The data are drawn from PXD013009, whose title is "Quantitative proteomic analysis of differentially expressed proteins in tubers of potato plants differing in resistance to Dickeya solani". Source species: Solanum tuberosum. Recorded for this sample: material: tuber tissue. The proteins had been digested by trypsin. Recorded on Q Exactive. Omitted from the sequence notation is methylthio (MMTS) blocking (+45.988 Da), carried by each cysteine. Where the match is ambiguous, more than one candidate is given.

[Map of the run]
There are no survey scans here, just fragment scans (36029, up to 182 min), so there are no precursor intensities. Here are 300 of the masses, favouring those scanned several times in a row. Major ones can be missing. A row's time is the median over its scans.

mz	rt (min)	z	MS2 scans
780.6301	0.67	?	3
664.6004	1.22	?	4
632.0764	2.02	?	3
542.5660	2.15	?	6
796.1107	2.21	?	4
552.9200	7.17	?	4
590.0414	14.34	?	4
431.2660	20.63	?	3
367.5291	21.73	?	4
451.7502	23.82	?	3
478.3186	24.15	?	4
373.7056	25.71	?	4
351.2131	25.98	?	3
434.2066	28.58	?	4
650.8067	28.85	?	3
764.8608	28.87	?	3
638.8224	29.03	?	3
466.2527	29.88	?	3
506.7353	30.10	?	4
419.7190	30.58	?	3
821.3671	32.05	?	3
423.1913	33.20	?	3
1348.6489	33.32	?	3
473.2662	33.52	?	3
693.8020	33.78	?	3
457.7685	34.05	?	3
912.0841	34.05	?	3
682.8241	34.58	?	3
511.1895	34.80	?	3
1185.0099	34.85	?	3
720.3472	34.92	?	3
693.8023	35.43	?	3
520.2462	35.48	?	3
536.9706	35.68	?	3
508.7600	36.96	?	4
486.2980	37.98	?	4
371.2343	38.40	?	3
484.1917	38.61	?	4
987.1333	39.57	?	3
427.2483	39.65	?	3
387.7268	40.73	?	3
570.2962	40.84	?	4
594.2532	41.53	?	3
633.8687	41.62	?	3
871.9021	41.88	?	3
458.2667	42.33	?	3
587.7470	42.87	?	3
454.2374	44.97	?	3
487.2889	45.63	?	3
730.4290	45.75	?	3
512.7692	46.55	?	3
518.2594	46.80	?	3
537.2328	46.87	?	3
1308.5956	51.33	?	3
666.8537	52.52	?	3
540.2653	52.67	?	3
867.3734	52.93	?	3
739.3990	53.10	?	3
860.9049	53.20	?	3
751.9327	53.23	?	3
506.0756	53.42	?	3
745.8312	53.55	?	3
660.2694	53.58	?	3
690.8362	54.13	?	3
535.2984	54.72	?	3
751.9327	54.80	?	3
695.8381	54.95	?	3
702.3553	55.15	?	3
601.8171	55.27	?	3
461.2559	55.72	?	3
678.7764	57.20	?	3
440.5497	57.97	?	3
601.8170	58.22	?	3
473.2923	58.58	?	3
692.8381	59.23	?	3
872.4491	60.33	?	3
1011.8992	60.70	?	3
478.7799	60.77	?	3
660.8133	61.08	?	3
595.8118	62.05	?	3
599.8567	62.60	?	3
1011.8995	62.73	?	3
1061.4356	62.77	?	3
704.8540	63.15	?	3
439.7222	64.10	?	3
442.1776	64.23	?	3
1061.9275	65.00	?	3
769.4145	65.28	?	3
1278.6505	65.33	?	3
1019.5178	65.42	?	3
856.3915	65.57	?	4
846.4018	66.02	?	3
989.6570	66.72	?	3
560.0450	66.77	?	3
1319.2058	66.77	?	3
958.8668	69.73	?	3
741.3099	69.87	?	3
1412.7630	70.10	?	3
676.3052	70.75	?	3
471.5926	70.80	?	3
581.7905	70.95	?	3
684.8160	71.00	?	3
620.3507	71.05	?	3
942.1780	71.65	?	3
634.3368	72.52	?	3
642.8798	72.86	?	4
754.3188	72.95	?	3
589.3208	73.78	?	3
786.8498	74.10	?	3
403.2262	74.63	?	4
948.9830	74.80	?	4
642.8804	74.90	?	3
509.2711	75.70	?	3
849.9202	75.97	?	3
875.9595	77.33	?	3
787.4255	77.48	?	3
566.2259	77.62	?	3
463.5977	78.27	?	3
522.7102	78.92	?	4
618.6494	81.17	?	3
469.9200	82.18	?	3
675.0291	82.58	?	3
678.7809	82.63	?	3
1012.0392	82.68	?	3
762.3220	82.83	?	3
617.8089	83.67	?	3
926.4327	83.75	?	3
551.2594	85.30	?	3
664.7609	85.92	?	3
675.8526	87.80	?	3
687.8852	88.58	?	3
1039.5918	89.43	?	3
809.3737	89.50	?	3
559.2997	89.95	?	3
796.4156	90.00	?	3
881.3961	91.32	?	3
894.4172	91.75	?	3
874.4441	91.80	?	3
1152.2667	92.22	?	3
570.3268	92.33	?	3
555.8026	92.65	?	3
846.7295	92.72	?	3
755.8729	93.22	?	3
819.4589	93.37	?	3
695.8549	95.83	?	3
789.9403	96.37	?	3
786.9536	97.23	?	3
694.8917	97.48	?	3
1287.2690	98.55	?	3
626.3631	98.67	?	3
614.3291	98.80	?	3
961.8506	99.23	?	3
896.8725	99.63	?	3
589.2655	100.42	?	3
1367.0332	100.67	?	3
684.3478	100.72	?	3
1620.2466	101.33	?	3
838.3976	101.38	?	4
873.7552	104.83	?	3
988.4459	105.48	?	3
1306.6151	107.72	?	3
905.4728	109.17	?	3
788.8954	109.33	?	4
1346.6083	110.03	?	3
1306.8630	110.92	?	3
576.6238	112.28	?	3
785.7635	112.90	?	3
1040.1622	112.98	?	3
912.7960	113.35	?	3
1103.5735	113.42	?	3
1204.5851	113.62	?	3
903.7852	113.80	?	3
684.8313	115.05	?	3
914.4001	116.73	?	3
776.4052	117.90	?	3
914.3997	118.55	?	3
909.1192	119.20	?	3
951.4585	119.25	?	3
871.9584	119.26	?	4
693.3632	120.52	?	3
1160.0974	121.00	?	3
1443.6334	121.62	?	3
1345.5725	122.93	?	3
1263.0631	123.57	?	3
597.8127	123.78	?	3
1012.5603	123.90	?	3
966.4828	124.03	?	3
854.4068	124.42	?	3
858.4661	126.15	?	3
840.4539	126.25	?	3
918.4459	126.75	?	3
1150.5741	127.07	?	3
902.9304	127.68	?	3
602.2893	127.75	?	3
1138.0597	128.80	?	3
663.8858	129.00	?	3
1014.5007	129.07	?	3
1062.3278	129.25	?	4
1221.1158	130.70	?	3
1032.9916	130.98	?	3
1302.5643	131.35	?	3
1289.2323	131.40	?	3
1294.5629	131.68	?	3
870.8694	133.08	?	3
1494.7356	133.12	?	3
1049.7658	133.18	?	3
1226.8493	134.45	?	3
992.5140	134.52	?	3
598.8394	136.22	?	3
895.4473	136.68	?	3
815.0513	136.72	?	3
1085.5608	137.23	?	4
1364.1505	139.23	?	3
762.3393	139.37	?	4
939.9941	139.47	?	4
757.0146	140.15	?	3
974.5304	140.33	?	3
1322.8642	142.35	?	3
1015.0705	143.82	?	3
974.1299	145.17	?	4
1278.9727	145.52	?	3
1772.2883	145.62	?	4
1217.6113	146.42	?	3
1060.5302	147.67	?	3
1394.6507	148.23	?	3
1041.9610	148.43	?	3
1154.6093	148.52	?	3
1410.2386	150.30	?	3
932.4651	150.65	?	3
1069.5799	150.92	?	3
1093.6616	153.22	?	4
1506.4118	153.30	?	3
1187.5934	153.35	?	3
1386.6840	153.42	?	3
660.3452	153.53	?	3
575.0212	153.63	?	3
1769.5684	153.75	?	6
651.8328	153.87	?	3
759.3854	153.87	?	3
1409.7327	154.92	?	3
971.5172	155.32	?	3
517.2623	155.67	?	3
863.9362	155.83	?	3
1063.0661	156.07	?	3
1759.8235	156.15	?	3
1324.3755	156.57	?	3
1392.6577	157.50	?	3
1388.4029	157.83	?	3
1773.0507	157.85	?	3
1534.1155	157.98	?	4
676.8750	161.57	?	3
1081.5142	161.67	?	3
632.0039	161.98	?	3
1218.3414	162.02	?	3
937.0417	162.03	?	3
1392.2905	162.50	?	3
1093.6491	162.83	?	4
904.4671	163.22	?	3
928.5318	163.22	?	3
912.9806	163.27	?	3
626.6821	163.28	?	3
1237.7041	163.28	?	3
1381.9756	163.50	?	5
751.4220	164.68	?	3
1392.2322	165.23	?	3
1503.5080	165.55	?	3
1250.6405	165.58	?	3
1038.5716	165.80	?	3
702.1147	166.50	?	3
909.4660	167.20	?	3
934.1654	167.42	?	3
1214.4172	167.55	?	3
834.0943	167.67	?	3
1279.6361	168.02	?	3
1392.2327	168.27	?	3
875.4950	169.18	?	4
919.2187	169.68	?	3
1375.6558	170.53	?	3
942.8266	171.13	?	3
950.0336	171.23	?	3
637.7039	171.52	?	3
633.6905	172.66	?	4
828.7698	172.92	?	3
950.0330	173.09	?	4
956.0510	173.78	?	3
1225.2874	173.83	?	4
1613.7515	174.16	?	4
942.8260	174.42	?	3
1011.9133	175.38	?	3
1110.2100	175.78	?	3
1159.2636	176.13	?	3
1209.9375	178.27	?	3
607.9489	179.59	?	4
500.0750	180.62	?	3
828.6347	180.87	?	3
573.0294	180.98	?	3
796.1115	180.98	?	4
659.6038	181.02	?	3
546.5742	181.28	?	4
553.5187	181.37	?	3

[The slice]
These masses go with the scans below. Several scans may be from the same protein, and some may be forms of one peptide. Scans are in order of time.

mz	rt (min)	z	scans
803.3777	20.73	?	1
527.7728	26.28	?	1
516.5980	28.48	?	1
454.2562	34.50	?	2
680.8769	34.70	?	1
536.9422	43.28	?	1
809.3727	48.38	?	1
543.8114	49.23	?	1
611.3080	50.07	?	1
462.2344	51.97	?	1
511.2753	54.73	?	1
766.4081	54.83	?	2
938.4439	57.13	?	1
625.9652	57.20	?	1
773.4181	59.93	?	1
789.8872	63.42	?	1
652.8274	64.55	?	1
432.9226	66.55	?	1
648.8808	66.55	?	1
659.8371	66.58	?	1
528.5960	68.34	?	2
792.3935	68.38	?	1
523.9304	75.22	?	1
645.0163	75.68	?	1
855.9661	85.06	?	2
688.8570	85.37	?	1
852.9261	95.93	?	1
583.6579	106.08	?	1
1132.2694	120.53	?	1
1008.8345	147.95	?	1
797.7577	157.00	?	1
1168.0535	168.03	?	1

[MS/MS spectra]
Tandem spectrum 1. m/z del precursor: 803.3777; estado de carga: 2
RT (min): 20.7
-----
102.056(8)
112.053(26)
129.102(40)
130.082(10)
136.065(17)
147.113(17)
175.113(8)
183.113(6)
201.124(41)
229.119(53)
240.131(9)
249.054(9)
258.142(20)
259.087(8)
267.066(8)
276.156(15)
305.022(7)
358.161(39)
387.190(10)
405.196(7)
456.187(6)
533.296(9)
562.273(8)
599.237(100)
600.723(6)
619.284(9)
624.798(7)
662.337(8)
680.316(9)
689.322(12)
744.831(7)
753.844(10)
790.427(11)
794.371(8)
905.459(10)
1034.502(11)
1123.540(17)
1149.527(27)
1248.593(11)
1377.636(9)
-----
Top hit: VEEVDEDKEKEEK [0.99]
Peak identities: 102.056 = imm E, 129.102 = y1-H2O, 147.113 = y1, 201.124 = a2, 229.119 = b2, 258.142 = y2-H2O, 276.156 = y2, 358.161 = b3, 387.190 = y3-H2O, 405.196 = y3, 533.296 = y4, 624.798 = y10++, 662.337 = y5, 680.316 = y11-H2O++, 689.322 = y11++, 744.831 = y12-H2O++, 753.844 = y12++, 790.427 = y6, 794.371 = prec-H2O++, 905.459 = y7, 1034.502 = y8, 1149.527 = y9, 1248.593 = y10, 1377.636 = y11

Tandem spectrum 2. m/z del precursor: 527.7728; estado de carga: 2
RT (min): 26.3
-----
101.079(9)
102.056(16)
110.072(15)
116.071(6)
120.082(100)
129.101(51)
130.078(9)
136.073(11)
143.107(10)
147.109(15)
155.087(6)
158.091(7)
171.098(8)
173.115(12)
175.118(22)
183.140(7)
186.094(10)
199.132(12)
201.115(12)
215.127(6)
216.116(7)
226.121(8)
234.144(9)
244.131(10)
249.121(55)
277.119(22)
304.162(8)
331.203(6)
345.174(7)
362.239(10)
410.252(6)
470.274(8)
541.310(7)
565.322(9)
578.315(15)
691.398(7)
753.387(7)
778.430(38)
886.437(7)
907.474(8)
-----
Top hit: FESLTDKSK [0.99]
Peak identities: 102.056 = imm E, 120.082 = imm F, 129.101 = y1-H2O, 234.144 = y2, 244.131 = DK internal, 249.121 = a2, 277.119 = b2, 345.174 = TDK internal, 362.239 = y3, 578.315 = y5, 691.398 = y6, 778.430 = y7, 907.474 = y8

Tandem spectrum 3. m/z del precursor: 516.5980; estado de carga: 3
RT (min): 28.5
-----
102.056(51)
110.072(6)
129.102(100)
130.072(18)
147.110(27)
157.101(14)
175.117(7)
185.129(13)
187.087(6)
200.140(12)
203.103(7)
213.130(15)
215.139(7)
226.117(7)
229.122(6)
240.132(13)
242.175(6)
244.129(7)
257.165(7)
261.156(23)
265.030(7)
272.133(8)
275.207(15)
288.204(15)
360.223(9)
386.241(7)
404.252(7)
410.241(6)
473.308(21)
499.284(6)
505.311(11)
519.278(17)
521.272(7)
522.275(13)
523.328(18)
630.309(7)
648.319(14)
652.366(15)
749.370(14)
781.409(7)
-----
Top hit: EGLKLEETEDEKK [0.99]
Peak identities: 102.056 = a1, 129.102 = y1-H2O, 147.110 = y1, 275.207 = y2, 386.241 = y3-H2O, 404.252 = y3, 410.241 = b4-H2O, 519.278 = y4, 523.328 = b5-H2O, 630.309 = y5-H2O, 648.319 = y5, 652.366 = b6-H2O, 749.370 = y6, 781.409 = b7-H2O

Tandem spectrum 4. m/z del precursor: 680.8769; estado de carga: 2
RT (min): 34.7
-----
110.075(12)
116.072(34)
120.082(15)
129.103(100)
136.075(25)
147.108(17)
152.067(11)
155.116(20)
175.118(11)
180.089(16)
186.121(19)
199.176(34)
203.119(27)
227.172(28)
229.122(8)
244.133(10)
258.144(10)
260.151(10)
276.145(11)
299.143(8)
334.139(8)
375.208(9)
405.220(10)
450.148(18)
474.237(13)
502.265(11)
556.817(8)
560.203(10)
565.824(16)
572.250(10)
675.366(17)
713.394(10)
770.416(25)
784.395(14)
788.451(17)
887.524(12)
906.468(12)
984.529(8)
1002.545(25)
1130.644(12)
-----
Top hit: VMKDVLGDKVEK [0.90]
Peak identities: 129.103 = y1-H2O, 203.119 = a2, 258.144 = y2-H2O, 474.237 = b4, 556.817 = y10-H2O++, 565.824 = y10++, 675.366 = y6, 788.451 = y7, 887.524 = y8, 984.529 = y9-H2O, 1002.545 = y9, 1130.644 = y10

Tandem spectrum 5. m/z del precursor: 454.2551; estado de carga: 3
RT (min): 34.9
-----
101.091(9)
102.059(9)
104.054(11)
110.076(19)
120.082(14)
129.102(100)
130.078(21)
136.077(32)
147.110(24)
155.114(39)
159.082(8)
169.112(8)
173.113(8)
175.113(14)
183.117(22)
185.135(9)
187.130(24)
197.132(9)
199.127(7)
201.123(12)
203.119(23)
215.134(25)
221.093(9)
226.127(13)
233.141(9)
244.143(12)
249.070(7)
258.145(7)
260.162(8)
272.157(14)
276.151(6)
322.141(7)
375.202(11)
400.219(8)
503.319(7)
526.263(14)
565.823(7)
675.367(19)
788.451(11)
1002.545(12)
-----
The same neutral mass as scan 4, in a different charge state and at about the same time. Recurring here: scan 4's y6, y7, y9 and y10++.
Top hit: VMKDVLGDKVEK [0.99]
Peak identities: 104.054 = imm M, 129.102 = y1-H2O, 147.110 = y1, 203.119 = a2, 258.145 = y2-H2O, 400.219 = GDKV internal, 503.319 = y4, 565.823 = y10++, 675.367 = y6, 788.451 = y7, 1002.545 = y9

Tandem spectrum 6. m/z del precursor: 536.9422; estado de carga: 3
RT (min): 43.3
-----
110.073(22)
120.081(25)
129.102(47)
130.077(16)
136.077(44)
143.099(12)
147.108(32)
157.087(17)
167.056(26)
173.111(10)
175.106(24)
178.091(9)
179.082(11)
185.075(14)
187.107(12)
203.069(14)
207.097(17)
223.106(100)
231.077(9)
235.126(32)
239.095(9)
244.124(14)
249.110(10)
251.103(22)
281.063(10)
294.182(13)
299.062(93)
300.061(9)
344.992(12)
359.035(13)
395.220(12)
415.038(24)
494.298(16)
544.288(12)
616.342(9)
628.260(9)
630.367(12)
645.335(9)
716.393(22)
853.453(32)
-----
Top hit: SYLSAPHHAELVER [0.90]
Peak identities: 110.073 = imm H, 136.077 = imm Y, 223.106 = a2, 251.103 = b2, 544.288 = y9++, 716.393 = y6, 853.453 = y7

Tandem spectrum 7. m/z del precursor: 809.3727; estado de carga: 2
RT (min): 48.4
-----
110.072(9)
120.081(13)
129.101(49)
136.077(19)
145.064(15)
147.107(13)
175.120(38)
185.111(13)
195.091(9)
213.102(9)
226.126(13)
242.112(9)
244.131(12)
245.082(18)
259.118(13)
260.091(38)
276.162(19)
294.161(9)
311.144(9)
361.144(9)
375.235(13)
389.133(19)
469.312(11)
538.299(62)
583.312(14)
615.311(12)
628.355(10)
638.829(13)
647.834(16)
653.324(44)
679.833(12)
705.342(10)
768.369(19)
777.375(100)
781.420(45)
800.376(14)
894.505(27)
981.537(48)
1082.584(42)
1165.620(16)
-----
Top hit: SGDEM[Oxidation]TSLKDYVTR [0.99]
Peak identities: 136.077 = imm Y, 175.120 = y1, 244.131 = KD internal, 260.091 = b3, 375.235 = y3, 389.133 = b4, 538.299 = y4, 583.312 = y10-CH4SO++, 615.311 = y10++, 647.834 = y11-CH4SO++, 653.324 = y5, 679.833 = y11++, 777.375 = prec-CH4SO++, 781.420 = y6, 800.376 = prec-H2O++, 894.505 = y7, 981.537 = y8, 1082.584 = y9, 1165.620 = y10-CH4SO

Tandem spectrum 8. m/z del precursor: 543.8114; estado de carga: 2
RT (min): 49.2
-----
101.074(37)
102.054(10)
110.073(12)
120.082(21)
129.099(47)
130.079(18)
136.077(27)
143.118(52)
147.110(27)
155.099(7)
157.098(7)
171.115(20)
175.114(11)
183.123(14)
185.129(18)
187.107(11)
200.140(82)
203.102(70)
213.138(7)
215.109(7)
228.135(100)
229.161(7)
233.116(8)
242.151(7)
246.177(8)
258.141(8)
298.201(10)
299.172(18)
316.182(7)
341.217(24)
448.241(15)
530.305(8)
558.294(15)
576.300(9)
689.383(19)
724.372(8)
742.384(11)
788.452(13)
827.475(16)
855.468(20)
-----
Top hit: GIQVLQTAEK [0.99]
Peak identities: 102.054 = imm E, 143.118 = a2, 171.115 = b2, 299.172 = b3, 341.217 = IQV internal, 448.241 = y4, 558.294 = y5-H2O, 576.300 = y5, 689.383 = y6, 788.452 = y7

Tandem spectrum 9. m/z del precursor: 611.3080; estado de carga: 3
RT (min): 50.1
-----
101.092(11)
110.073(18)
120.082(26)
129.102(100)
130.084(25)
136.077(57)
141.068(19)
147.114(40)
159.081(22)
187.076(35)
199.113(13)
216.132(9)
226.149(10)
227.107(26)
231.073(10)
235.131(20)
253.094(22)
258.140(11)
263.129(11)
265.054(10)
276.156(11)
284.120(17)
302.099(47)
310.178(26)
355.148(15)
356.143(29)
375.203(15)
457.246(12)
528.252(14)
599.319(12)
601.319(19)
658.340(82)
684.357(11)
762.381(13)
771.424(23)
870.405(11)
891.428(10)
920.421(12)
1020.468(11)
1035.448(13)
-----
Top hit: KPEEISKEEYAAFYK [0.99]
Peak identities: 120.082 = imm F, 129.102 = y1-H2O, 130.084 = y1-NH3, 136.077 = imm Y, 147.114 = y1, 310.178 = y2, 356.143 = PEE internal, 457.246 = y3, 599.319 = y5, 684.357 = b6, 762.381 = y6, 891.428 = y7, 1020.468 = y8

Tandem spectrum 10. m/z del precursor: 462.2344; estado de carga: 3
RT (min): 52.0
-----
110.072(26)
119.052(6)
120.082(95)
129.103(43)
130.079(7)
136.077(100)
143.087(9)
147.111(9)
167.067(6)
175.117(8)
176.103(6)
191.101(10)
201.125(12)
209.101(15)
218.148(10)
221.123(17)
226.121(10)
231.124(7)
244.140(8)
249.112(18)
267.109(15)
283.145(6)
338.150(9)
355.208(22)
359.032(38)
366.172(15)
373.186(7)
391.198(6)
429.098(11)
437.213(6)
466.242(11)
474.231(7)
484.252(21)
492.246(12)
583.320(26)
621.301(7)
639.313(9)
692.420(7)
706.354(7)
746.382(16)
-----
Top hit: DKFTFYVEHAK [0.99]
Peak identities: 110.072 = imm H, 120.082 = imm F, 129.103 = y1-H2O, 136.077 = imm Y, 147.111 = y1, 201.125 = y2-NH3, 209.101 = HA internal, 218.148 = y2, 226.121 = b2-H2O, 267.109 = EH internal, 355.208 = y3, 373.186 = b3-H2O, 391.198 = b3, 437.213 = VEHA internal, 466.242 = y4-H2O, 474.231 = b4-H2O, 484.252 = y4, 492.246 = b4, 583.320 = y5, 621.301 = b5-H2O, 639.313 = b5, 746.382 = y6

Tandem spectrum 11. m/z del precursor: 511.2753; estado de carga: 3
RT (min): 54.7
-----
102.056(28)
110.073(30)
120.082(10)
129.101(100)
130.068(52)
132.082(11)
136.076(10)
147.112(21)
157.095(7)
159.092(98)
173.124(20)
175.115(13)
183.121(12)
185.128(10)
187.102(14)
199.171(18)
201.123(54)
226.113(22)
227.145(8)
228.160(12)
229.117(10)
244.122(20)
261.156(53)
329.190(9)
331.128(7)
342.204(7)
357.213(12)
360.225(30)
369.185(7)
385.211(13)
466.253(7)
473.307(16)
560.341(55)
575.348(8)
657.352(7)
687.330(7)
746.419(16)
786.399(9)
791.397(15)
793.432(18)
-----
Top hit: VKEVSNEWSLVNK [0.99]
Peak identities: 102.056 = imm E, 129.101 = y1-H2O, 147.112 = y1, 159.092 = imm W, 261.156 = y2, 357.213 = b3, 360.225 = y3, 473.307 = y4, 560.341 = y5, 657.352 = b6, 746.419 = y6, 786.399 = b7

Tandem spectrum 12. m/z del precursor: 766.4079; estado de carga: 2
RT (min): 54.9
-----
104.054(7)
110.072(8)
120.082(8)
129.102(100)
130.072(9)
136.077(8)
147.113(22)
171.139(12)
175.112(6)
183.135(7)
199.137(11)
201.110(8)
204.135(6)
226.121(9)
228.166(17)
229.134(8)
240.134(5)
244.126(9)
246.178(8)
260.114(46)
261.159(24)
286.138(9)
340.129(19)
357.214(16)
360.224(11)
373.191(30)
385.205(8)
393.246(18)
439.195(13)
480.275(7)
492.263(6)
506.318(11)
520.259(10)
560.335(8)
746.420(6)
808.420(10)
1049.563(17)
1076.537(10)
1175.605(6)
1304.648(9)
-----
Same neutral mass as scan 11, at another charge and at about the same time. Recurring here: scan 11's b3, y1, y2, y3, y5 and y6.
Top hit: VKEVSNEWSLVNK [0.99]
Peak identities: 129.102 = y1-H2O, 147.113 = y1, 261.159 = y2, 357.214 = b3, 360.224 = y3, 560.335 = y5, 746.420 = y6, 1076.537 = y9, 1175.605 = y10, 1304.648 = y11

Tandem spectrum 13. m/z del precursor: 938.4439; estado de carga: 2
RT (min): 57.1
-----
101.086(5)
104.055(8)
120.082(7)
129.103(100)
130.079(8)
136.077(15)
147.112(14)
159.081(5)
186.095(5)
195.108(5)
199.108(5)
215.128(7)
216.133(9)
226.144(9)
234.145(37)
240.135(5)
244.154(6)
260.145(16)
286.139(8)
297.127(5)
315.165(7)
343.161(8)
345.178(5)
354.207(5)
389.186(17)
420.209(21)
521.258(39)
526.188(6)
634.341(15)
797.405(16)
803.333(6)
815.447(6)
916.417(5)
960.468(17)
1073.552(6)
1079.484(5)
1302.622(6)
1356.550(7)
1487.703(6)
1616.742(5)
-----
Top hit: MKEGQNDIYYITGESK [0.99]
Peak identities: 104.055 = imm M, 129.103 = y1-H2O, 136.077 = imm Y, 147.112 = y1, 216.133 = y2-H2O, 234.145 = y2, 260.145 = b2, 315.165 = KEG internal, 343.161 = NDI internal, 345.178 = y3-H2O, 389.186 = b3, 420.209 = y4, 521.258 = y5, 634.341 = y6, 797.405 = y7, 803.333 = b7, 916.417 = b8, 960.468 = y8, 1073.552 = y9, 1079.484 = b9, 1302.622 = y11, 1487.703 = y13, 1616.742 = y14

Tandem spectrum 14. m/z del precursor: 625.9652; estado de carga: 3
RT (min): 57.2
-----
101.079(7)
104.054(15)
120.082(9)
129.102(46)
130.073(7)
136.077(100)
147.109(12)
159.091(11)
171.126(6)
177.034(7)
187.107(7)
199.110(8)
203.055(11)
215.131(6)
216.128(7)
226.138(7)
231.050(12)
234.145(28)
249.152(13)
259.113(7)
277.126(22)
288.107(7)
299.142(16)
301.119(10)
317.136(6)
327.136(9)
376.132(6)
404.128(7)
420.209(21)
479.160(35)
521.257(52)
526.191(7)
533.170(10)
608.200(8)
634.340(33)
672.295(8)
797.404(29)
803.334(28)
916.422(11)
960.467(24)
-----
The same neutral mass as scan 13, at another charge and at about the same time. Recurring here: that scan's b7, b8, y2, y4, y5, y6, y7 and y8.
Top hit: MKEGQNDIYYITGESK [0.90]
Peak identities: 104.054 = imm M, 129.102 = y1-H2O, 136.077 = imm Y, 234.145 = y2, 327.136 = YY internal, 420.209 = y4, 521.257 = y5, 634.340 = y6, 797.404 = y7, 803.334 = b7, 916.422 = b8, 960.467 = y8

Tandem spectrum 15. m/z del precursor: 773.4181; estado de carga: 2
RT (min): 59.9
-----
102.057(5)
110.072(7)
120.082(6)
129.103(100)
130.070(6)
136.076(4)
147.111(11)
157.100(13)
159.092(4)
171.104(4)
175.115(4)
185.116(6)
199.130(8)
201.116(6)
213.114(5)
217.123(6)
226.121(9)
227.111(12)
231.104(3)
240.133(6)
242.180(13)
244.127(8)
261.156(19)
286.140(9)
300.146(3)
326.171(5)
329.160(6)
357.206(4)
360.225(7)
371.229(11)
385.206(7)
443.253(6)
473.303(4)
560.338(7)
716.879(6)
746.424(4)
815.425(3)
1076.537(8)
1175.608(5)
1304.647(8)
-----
Top hit: IKEVSNEWSLVNK [0.99]
Peak identities: 102.057 = imm E, 129.103 = y1-H2O, 147.111 = y1, 159.092 = imm W, 244.127 = y2-NH3, 261.156 = y2, 360.225 = y3, 371.229 = b3, 473.303 = y4, 560.338 = y5, 716.879 = y12++, 746.424 = y6, 1076.537 = y9, 1175.608 = y10, 1304.647 = y11

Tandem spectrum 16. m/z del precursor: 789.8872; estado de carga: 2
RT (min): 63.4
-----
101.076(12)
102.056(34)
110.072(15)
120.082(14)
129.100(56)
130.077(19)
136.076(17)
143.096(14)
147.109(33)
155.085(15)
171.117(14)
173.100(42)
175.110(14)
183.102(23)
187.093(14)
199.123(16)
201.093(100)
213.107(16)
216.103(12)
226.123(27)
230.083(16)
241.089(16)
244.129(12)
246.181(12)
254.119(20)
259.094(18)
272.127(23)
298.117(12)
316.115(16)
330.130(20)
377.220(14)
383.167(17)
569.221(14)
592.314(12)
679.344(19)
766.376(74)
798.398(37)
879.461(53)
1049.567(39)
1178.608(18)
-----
Top hit: EAAEEGLISSSQMVK [0.99]
Peak identities: 102.056 = a1, 244.129 = a3, 246.181 = y2, 272.127 = b3, 316.115 = EEG internal, 330.130 = AEE internal, 377.220 = y3, 569.221 = b6-H2O, 592.314 = y5, 679.344 = y6, 766.376 = y7, 879.461 = y8, 1049.567 = y10, 1178.608 = y11

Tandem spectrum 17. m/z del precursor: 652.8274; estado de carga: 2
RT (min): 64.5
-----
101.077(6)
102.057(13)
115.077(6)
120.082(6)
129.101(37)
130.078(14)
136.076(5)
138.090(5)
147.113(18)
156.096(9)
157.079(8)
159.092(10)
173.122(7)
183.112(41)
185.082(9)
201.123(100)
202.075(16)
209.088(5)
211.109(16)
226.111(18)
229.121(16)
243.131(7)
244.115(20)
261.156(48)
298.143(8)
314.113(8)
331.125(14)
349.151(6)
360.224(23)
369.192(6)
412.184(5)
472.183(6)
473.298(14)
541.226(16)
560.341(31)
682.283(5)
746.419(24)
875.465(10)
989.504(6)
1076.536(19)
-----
Relative to scan 12, the neutral mass is about 227.16 Da lighter. Shared peaks include that scan's y1, y2, y3, y5, y6 and y9.
Top hit: EVSNEWSLVNK [0.99]
Peak identities: 102.057 = a1, 129.101 = y1-H2O, 147.113 = y1, 159.092 = imm W, 201.123 = a2, 211.109 = b2-H2O, 229.121 = b2, 261.156 = y2, 298.143 = b3-H2O, 331.125 = SNE internal, 360.224 = y3, 412.184 = b4-H2O, 541.226 = b5-H2O, 560.341 = y5, 746.419 = y6, 875.465 = y7, 989.504 = y8, 1076.536 = y9

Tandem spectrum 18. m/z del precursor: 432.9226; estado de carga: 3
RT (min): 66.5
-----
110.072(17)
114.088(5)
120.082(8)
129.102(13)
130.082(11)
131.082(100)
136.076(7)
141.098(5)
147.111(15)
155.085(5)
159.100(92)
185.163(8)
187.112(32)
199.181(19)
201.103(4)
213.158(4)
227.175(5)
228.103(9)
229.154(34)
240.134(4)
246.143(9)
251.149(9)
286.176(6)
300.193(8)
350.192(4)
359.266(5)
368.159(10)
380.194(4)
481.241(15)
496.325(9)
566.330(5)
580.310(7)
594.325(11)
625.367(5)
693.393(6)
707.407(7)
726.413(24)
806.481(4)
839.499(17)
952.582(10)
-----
Top hit: SASVLLTEHLVK [0.99]
Peak identities: 110.072 = imm H, 129.102 = y1-H2O, 131.082 = a2, 147.111 = y1, 199.181 = LL-CO internal, 213.158 = VL internal, 227.175 = LL internal, 229.154 = y2-NH3, 251.149 = HL internal, 300.193 = SVL internal, 359.266 = y3, 368.159 = TEH internal, 380.194 = EHL internal, 481.241 = LTEH internal, 496.325 = y4, 625.367 = y5, 726.413 = y6, 839.499 = y7, 952.582 = y8

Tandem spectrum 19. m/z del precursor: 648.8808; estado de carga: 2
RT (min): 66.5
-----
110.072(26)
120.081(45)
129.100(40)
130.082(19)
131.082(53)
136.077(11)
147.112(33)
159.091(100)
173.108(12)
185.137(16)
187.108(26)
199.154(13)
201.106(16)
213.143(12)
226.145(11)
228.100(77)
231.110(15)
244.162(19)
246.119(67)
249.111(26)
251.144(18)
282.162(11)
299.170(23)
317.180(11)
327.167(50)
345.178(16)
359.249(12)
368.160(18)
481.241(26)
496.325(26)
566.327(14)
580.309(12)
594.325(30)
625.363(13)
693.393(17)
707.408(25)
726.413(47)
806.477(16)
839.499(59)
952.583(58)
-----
Same neutral mass as scan 18, in a different charge state and at about the same time. Shared peaks include scan 18's y1, y4, y5, y6, y7 and y8.
Top hit: SASVLLTEHLVK [0.99]
Peak identities: 110.072 = imm H, 131.082 = a2, 147.112 = y1, 187.108 = SV internal, 228.100 = b3-H2O, 317.180 = a4, 327.167 = b4-H2O, 345.178 = b4, 368.160 = TEH internal, 481.241 = LTEH internal, 496.325 = y4, 625.363 = y5, 726.413 = y6, 839.499 = y7, 952.583 = y8

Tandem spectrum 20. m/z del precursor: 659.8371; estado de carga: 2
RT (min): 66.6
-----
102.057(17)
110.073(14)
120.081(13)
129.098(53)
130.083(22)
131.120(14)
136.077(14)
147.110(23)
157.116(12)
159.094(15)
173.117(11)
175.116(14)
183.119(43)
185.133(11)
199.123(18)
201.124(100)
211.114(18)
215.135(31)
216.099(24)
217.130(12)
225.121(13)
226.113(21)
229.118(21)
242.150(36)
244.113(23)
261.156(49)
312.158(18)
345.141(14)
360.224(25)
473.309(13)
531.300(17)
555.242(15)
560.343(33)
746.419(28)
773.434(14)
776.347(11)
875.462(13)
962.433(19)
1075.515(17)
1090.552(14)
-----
Top hit: EVTNEWSLVNK [0.99]
Peak identities: 102.057 = a1, 159.094 = imm W, 201.124 = a2, 216.099 = TN internal, 229.118 = b2, 261.156 = y2, 312.158 = b3-H2O, 345.141 = TNE internal, 360.224 = y3, 473.309 = y4, 555.242 = b5-H2O, 560.343 = y5, 746.419 = y6, 875.462 = y7, 1090.552 = y9

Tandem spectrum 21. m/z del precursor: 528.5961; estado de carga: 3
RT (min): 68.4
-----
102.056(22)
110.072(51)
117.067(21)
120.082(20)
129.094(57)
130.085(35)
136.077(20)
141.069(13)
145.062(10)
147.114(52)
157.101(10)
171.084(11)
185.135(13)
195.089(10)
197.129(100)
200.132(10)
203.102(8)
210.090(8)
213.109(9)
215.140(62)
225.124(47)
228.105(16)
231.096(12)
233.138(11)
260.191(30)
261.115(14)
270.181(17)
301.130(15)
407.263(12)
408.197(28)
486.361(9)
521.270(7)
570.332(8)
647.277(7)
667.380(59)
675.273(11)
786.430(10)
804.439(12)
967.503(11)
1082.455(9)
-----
Top hit: ELGSTEYHPYFIK [0.99]
Peak identities: 102.056 = a1, 110.072 = imm H, 117.067 = GS-CO internal, 120.082 = imm F, 130.085 = y1-NH3, 136.077 = imm Y, 145.062 = GS internal, 147.114 = y1, 203.102 = TE-CO internal, 215.140 = a2, 225.124 = b2-H2O, 231.096 = TE internal, 301.130 = YH internal, 407.263 = y3, 570.332 = y4, 667.380 = y5, 804.439 = y6, 967.503 = y7

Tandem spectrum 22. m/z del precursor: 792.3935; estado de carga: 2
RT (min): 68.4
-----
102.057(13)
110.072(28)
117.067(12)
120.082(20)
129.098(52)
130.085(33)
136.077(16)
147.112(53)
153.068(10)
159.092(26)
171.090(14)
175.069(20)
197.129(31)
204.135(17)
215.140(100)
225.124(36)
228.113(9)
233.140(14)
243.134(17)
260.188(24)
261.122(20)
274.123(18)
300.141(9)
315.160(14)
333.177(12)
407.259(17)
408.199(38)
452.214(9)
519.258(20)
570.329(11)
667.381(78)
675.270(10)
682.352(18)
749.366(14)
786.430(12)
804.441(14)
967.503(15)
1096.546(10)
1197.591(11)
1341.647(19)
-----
Same neutral mass as scan 21, at another charge and at about the same time. Shared peaks include that scan's y1, y4, y5, y6 and y7.
Top hit: ELGSTEYHPYFIK [0.99]
Peak identities: 102.057 = a1, 110.072 = imm H, 120.082 = imm F, 130.085 = y1-NH3, 136.077 = imm Y, 147.112 = y1, 215.140 = a2, 225.124 = b2-H2O, 243.134 = b2, 261.122 = PY internal, 570.329 = y4, 667.381 = y5, 804.441 = y6, 967.503 = y7, 1096.546 = y8, 1197.591 = y9, 1341.647 = y11

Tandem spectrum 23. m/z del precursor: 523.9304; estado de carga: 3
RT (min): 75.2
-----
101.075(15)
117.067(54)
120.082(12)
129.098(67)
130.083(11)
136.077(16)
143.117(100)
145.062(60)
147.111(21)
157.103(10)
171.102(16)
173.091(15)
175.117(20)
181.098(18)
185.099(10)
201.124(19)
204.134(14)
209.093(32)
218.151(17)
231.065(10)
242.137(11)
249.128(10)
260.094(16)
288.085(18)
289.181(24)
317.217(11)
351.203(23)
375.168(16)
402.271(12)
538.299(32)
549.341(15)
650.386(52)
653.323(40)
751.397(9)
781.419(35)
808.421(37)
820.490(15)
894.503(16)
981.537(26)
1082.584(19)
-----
Top hit: SGDDLTSLKDYVTR [0.99]
Peak identities: 117.067 = a2, 136.077 = imm Y, 145.062 = b2, 175.117 = y1, 538.299 = y4, 653.323 = y5, 781.419 = y6, 894.503 = y7, 981.537 = y8, 1082.584 = y9
Probably co-isolated: EPGITFLAAK, 2+, precursor 523.80. Ions: 147.111 = y1, 218.151 = y2, 402.271 = y4, 549.341 = y5, 650.386 = y6, 820.490 = y8

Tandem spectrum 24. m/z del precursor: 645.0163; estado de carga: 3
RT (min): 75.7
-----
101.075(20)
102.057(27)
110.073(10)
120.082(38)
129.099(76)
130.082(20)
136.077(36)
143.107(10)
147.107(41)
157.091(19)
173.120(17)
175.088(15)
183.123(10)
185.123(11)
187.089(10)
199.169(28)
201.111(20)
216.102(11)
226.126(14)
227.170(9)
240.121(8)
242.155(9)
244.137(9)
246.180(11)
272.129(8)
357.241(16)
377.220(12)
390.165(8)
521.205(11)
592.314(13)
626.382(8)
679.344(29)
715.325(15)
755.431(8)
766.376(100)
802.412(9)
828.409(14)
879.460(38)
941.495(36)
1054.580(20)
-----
Compared with scan 16, the neutral mass is about 354.27 Da heavier. Shared peaks include that scan's y2, y3, y5, y6, y7 and y8. Shifted by that mass: scan 16's b3 to 626.382 (b6 here).
Top hit: LLKEAAEEGLISSSQMVK [0.99]
Peak identities: 246.180 = y2, 377.220 = y3, 592.314 = y5, 626.382 = b6, 679.344 = y6, 755.431 = b7, 766.376 = y7, 879.460 = y8, 941.495 = b9, 1054.580 = b10

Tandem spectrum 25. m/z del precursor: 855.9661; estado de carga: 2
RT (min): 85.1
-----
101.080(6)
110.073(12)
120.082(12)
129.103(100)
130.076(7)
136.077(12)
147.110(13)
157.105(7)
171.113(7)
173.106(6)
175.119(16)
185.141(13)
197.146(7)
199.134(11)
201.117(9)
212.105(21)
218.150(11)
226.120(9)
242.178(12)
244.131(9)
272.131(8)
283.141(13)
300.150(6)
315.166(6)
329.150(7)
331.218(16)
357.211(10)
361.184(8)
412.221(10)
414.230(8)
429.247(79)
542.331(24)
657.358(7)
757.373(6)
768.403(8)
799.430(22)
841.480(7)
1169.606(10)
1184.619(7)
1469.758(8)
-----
Top hit: IKDGLDDLALDIPNAK [0.99]
Peak identities: 129.103 = y1-H2O, 171.113 = GL internal, 212.105 = PN internal, 218.150 = y2, 244.131 = KD internal, 283.141 = PNA internal, 315.166 = y3-NH3, 357.211 = b3, 412.221 = y4-NH3, 429.247 = y4, 542.331 = y5, 657.358 = y6, 757.373 = b7, 799.430 = y15++, 841.480 = y8, 1169.606 = b11, 1184.619 = y11, 1469.758 = y14

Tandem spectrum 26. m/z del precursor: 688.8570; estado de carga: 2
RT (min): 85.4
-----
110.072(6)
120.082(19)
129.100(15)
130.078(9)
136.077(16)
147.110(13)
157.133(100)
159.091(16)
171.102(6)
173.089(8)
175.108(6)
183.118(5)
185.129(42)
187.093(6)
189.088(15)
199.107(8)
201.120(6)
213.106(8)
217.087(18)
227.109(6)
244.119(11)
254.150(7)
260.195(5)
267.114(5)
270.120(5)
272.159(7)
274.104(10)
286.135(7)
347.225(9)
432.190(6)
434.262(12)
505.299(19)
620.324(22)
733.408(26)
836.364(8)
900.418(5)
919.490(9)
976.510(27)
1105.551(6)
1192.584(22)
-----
Top hit: AISEGWLDASSLK [0.99]
Peak identities: 157.133 = a2, 159.091 = imm W, 185.129 = b2, 254.150 = b3-H2O, 260.195 = y2, 272.159 = b3, 274.104 = SEG internal, 347.225 = y3, 434.262 = y4, 505.299 = y5, 620.324 = y6, 733.408 = y7, 919.490 = y8, 976.510 = y9, 1105.551 = y10, 1192.584 = y11

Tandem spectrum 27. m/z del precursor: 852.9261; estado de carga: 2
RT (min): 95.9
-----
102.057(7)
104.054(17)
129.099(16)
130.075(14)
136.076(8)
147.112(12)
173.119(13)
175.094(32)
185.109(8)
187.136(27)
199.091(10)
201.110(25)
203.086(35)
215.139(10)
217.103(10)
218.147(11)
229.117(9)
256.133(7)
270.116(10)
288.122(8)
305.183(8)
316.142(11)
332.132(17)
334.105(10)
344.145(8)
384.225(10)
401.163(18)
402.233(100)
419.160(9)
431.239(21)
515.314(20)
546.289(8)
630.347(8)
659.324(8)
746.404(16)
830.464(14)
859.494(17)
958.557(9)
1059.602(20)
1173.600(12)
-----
Top hit: MAESIDDLSLDIPSAK [0.90]
Peak identities: 102.057 = imm E, 104.054 = imm M, 147.112 = y1, 203.086 = b2, 218.147 = y2, 229.117 = ID internal, 305.183 = y3, 332.132 = b3, 344.145 = IDD internal, 384.225 = y4-H2O, 402.233 = y4, 419.160 = b4, 515.314 = y5, 630.347 = y6, 830.464 = y8, 1173.600 = y11

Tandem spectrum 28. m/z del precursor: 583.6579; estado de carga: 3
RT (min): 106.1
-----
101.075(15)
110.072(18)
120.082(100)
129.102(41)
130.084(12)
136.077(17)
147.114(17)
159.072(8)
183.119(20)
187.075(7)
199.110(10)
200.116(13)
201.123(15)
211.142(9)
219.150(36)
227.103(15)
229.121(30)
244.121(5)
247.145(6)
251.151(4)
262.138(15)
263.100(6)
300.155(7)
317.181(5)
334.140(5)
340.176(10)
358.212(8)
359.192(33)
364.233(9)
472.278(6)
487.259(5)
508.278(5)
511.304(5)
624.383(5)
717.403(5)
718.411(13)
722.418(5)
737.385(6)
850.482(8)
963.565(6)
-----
Top hit: LDAQPELFIHIIPDK [0.99]
Peak identities: 110.072 = imm H, 120.082 = imm F, 129.102 = y1-H2O, 130.084 = y1-NH3, 147.114 = y1, 201.123 = a2, 211.142 = IP internal, 227.103 = PE internal, 229.121 = b2, 251.151 = IH internal, 262.138 = y2, 300.155 = b3, 359.192 = y3, 364.233 = IHI internal, 472.278 = y4, 511.304 = LFIH internal, 722.418 = y6

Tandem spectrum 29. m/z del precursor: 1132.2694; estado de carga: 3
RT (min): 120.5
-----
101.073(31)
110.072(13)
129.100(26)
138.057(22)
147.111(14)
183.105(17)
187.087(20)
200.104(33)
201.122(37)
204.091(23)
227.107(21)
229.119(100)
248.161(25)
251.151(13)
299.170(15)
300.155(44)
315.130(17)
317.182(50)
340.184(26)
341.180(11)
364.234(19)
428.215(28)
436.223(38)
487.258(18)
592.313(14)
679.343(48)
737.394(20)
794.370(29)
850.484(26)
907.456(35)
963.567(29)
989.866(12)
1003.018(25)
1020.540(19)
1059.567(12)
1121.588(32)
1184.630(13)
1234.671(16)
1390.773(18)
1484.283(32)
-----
Compared with scan 28, this peptide measures about 1645.83 Da heavier. The peaks in common include that scan's b2, b3 and y1.
Top hit: LDAQPELFIHIIPDKTNNTLTIIDSGVGMTK [0.99]
Peak identities: 110.072 = imm H, 147.111 = y1, 200.104 = AQ internal, 201.122 = a2, 229.119 = b2, 248.161 = y2, 251.151 = IH internal, 300.155 = b3, 315.130 = DAQ internal, 340.184 = PEL internal, 341.180 = PDK internal, 364.234 = IHI internal, 428.215 = b4, 436.223 = y4, 487.258 = PELF internal, 592.313 = y6, 679.343 = y7, 737.394 = PELFIH internal, 794.370 = y8, 907.456 = y9, 1003.018 = y19++, 1020.540 = y10, 1059.567 = y20++, 1121.588 = y11, 1184.630 = y22++, 1234.671 = y12, 1390.773 = b12

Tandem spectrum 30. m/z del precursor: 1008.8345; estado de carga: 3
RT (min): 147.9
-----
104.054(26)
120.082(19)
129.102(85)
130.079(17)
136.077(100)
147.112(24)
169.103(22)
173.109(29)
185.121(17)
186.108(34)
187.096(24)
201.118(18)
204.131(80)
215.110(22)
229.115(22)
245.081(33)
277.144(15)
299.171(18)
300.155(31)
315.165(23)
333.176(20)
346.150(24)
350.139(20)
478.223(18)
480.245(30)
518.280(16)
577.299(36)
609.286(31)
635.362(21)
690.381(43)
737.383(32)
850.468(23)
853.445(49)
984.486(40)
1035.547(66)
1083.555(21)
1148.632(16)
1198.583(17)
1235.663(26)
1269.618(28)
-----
Top hit: KGYEVLYMVDAIDEYSIGQLKEFEGK [0.99]
Peak identities: 104.054 = imm M, 120.082 = imm F, 129.102 = y1-H2O, 136.077 = imm Y, 147.112 = y1, 299.171 = IGQ internal, 300.155 = DAI internal, 315.165 = y3-H2O, 333.176 = y3, 480.245 = y4, 518.280 = y9++, 577.299 = b5, 609.286 = y5, 690.381 = b6, 737.383 = y6, 850.468 = y7, 853.445 = b7, 984.486 = b8, 1035.547 = y9, 1083.555 = b9, 1148.632 = y10, 1198.583 = b10, 1235.663 = y11, 1269.618 = b11

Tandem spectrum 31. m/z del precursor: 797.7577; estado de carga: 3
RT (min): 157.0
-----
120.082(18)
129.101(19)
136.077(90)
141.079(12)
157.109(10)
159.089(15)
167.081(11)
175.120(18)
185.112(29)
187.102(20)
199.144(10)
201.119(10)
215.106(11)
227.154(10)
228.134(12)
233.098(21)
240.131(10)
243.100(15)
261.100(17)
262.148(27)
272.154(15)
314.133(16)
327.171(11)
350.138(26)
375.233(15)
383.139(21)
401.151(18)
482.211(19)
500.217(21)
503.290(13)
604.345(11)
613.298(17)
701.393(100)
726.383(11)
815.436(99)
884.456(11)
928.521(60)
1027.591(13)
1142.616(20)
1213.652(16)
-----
Top hit: EMASVLLSALYADVINPTQISR [0.99]
Peak identities: 136.077 = imm Y, 157.109 = y1-H2O, 175.120 = y1, 228.134 = IN internal, 233.098 = a2, 262.148 = y2, 375.233 = y3, 401.151 = b4-H2O, 500.217 = b5-H2O, 503.290 = y4, 604.345 = y5, 613.298 = b6-H2O, 701.393 = y6, 726.383 = b7-H2O, 815.436 = y7, 884.456 = b9-H2O, 928.521 = y8, 1027.591 = y9, 1142.616 = y10, 1213.652 = y11

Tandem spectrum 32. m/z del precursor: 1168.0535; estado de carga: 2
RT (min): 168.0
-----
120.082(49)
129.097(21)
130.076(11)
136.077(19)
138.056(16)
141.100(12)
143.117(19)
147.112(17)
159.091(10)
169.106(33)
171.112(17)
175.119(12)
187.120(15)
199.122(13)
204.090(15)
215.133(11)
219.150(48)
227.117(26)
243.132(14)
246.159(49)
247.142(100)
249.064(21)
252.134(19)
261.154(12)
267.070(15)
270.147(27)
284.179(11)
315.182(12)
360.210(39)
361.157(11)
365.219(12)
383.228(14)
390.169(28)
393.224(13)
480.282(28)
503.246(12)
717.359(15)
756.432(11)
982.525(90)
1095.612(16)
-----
Top hit: VFIMDNCEELIPEYLSFVK [0.90]
Peak identities: 120.082 = imm F, 136.077 = imm Y, 147.112 = y1, 219.150 = a2, 247.142 = b2, 390.169 = PEY internal, 480.282 = y4, 756.432 = y6, 982.525 = y8, 1095.612 = y9

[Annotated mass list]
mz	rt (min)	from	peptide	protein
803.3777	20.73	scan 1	VEEVDEDKEKEEK	a variant or close relative of Histidine kinase/HSP90-like ATPase domain-containing protein (A0ABQ7VZP8)
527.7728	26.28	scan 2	FESLTDKSK	Histidine kinase/HSP90-like ATPase domain-containing protein (A0ABQ7VZP8) (or a close relative)
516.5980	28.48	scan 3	EGLKLEETEDEKK	Histidine kinase/HSP90-like ATPase domain-containing protein (A0ABQ7VZP8)
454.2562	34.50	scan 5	VMKDVLGDKVEK	a variant or close relative of Histidine kinase/HSP90-like ATPase domain-containing protein (A0ABQ7VZP8)
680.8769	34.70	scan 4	VMKDVLGDKVEK	a variant or close relative of Histidine kinase/HSP90-like ATPase domain-containing protein (A0ABQ7VZP8)
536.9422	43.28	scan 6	SYLSAPHHAELVER	MI domain-containing protein (A0ABQ7VIY4)
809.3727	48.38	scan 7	SGDEM[Oxidation]TSLKDYVTR	Histidine kinase/HSP90-like ATPase domain-containing protein (A0ABQ7VZP8)
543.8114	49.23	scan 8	GIQVLQTAEK	MI domain-containing protein (A0ABQ7VIY4)
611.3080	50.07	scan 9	KPEEISKEEYAAFYK	a variant or close relative of Histidine kinase/HSP90-like ATPase domain-containing protein (A0ABQ7VZP8)
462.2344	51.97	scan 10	DKFTFYVEHAK	MI domain-containing protein (A0ABQ7VIY4)
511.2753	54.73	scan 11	VKEVSNEWSLVNK	a variant or close relative of Histidine kinase/HSP90-like ATPase domain-containing protein (A0ABQ7VZP8)
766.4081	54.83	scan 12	VKEVSNEWSLVNK	a variant or close relative of Histidine kinase/HSP90-like ATPase domain-containing protein (A0ABQ7VZP8)
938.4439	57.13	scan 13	MKEGQNDIYYITGESK	Histidine kinase/HSP90-like ATPase domain-containing protein (A0ABQ7VZP8)
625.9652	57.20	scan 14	MKEGQNDIYYITGESK	Histidine kinase/HSP90-like ATPase domain-containing protein (A0ABQ7VZP8)
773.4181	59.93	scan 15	IKEVSNEWSLVNK	Histidine kinase/HSP90-like ATPase domain-containing protein (A0ABQ7VZP8)
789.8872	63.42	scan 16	EAAEEGLISSSQMVK	MI domain-containing protein (A0ABQ7VIY4)
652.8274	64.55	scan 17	EVSNEWSLVNK	Histidine kinase/HSP90-like ATPase domain-containing protein (A0ABQ7VZP8)
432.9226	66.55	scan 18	SASVLLTEHLVK	MI domain-containing protein (A0ABQ7VIY4)
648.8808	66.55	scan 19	SASVLLTEHLVK	MI domain-containing protein (A0ABQ7VIY4)
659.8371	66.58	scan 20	EVTNEWSLVNK	a variant or close relative of Histidine kinase/HSP90-like ATPase domain-containing protein (A0ABQ7VZP8)
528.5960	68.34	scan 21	ELGSTEYHPYFIK	MI domain-containing protein (A0ABQ7VIY4)
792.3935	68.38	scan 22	ELGSTEYHPYFIK	MI domain-containing protein (A0ABQ7VIY4)
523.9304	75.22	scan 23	SGDDLTSLKDYVTR	a variant or close relative of Histidine kinase/HSP90-like ATPase domain-containing protein (A0ABQ7VZP8)
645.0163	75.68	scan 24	LLKEAAEEGLISSSQMVK	MI domain-containing protein (A0ABQ7VIY4)
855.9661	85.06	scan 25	IKDGLDDLALDIPNAK	MI domain-containing protein (A0ABQ7VIY4)
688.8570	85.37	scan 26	AISEGWLDASSLK	MI domain-containing protein (A0ABQ7VIY4)
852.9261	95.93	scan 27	MAESIDDLSLDIPSAK	MI domain-containing protein (A0ABQ7VIY4)
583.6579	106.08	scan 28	LDAQPELFIHIIPDK	Histidine kinase/HSP90-like ATPase domain-containing protein (A0ABQ7VZP8)
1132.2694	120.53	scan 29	LDAQPELFIHIIPDKTNNTLTIIDSGVGMTK	Histidine kinase/HSP90-like ATPase domain-containing protein (A0ABQ7VZP8)
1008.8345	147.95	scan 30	KGYEVLYMVDAIDEYSIGQLKEFEGK	Histidine kinase/HSP90-like ATPase domain-containing protein (A0ABQ7VZP8)
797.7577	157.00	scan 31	EMASVLLSALYADVINPTQISR	MI domain-containing protein (A0ABQ7VIY4)
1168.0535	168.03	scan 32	VFIMDNCEELIPEYLSFVK	Histidine kinase/HSP90-like ATPase domain-containing protein (A0ABQ7VZP8)

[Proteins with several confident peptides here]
- Scans 1, 2, 3, 4, 5, 7, 9, 11, 12, 13, 14, 15, 17, 20, 23, 28, 29, 30 and 32: 16 peptides of Histidine kinase/HSP90-like ATPase domain-containing protein (KY290_011111, A0ABQ7VZP8) or of its close relatives.
- Scans 6, 8, 10, 16, 18, 19, 21, 22, 24, 25, 26, 27 and 31: 11 peptides of MI domain-containing protein (KY290_020160, A0ABQ7VIY4). These scans cover residues 150-161, 266-278, 293-314, 368-391, 461-478, 483-498, 508-520 and 780-806 of its 821 residues.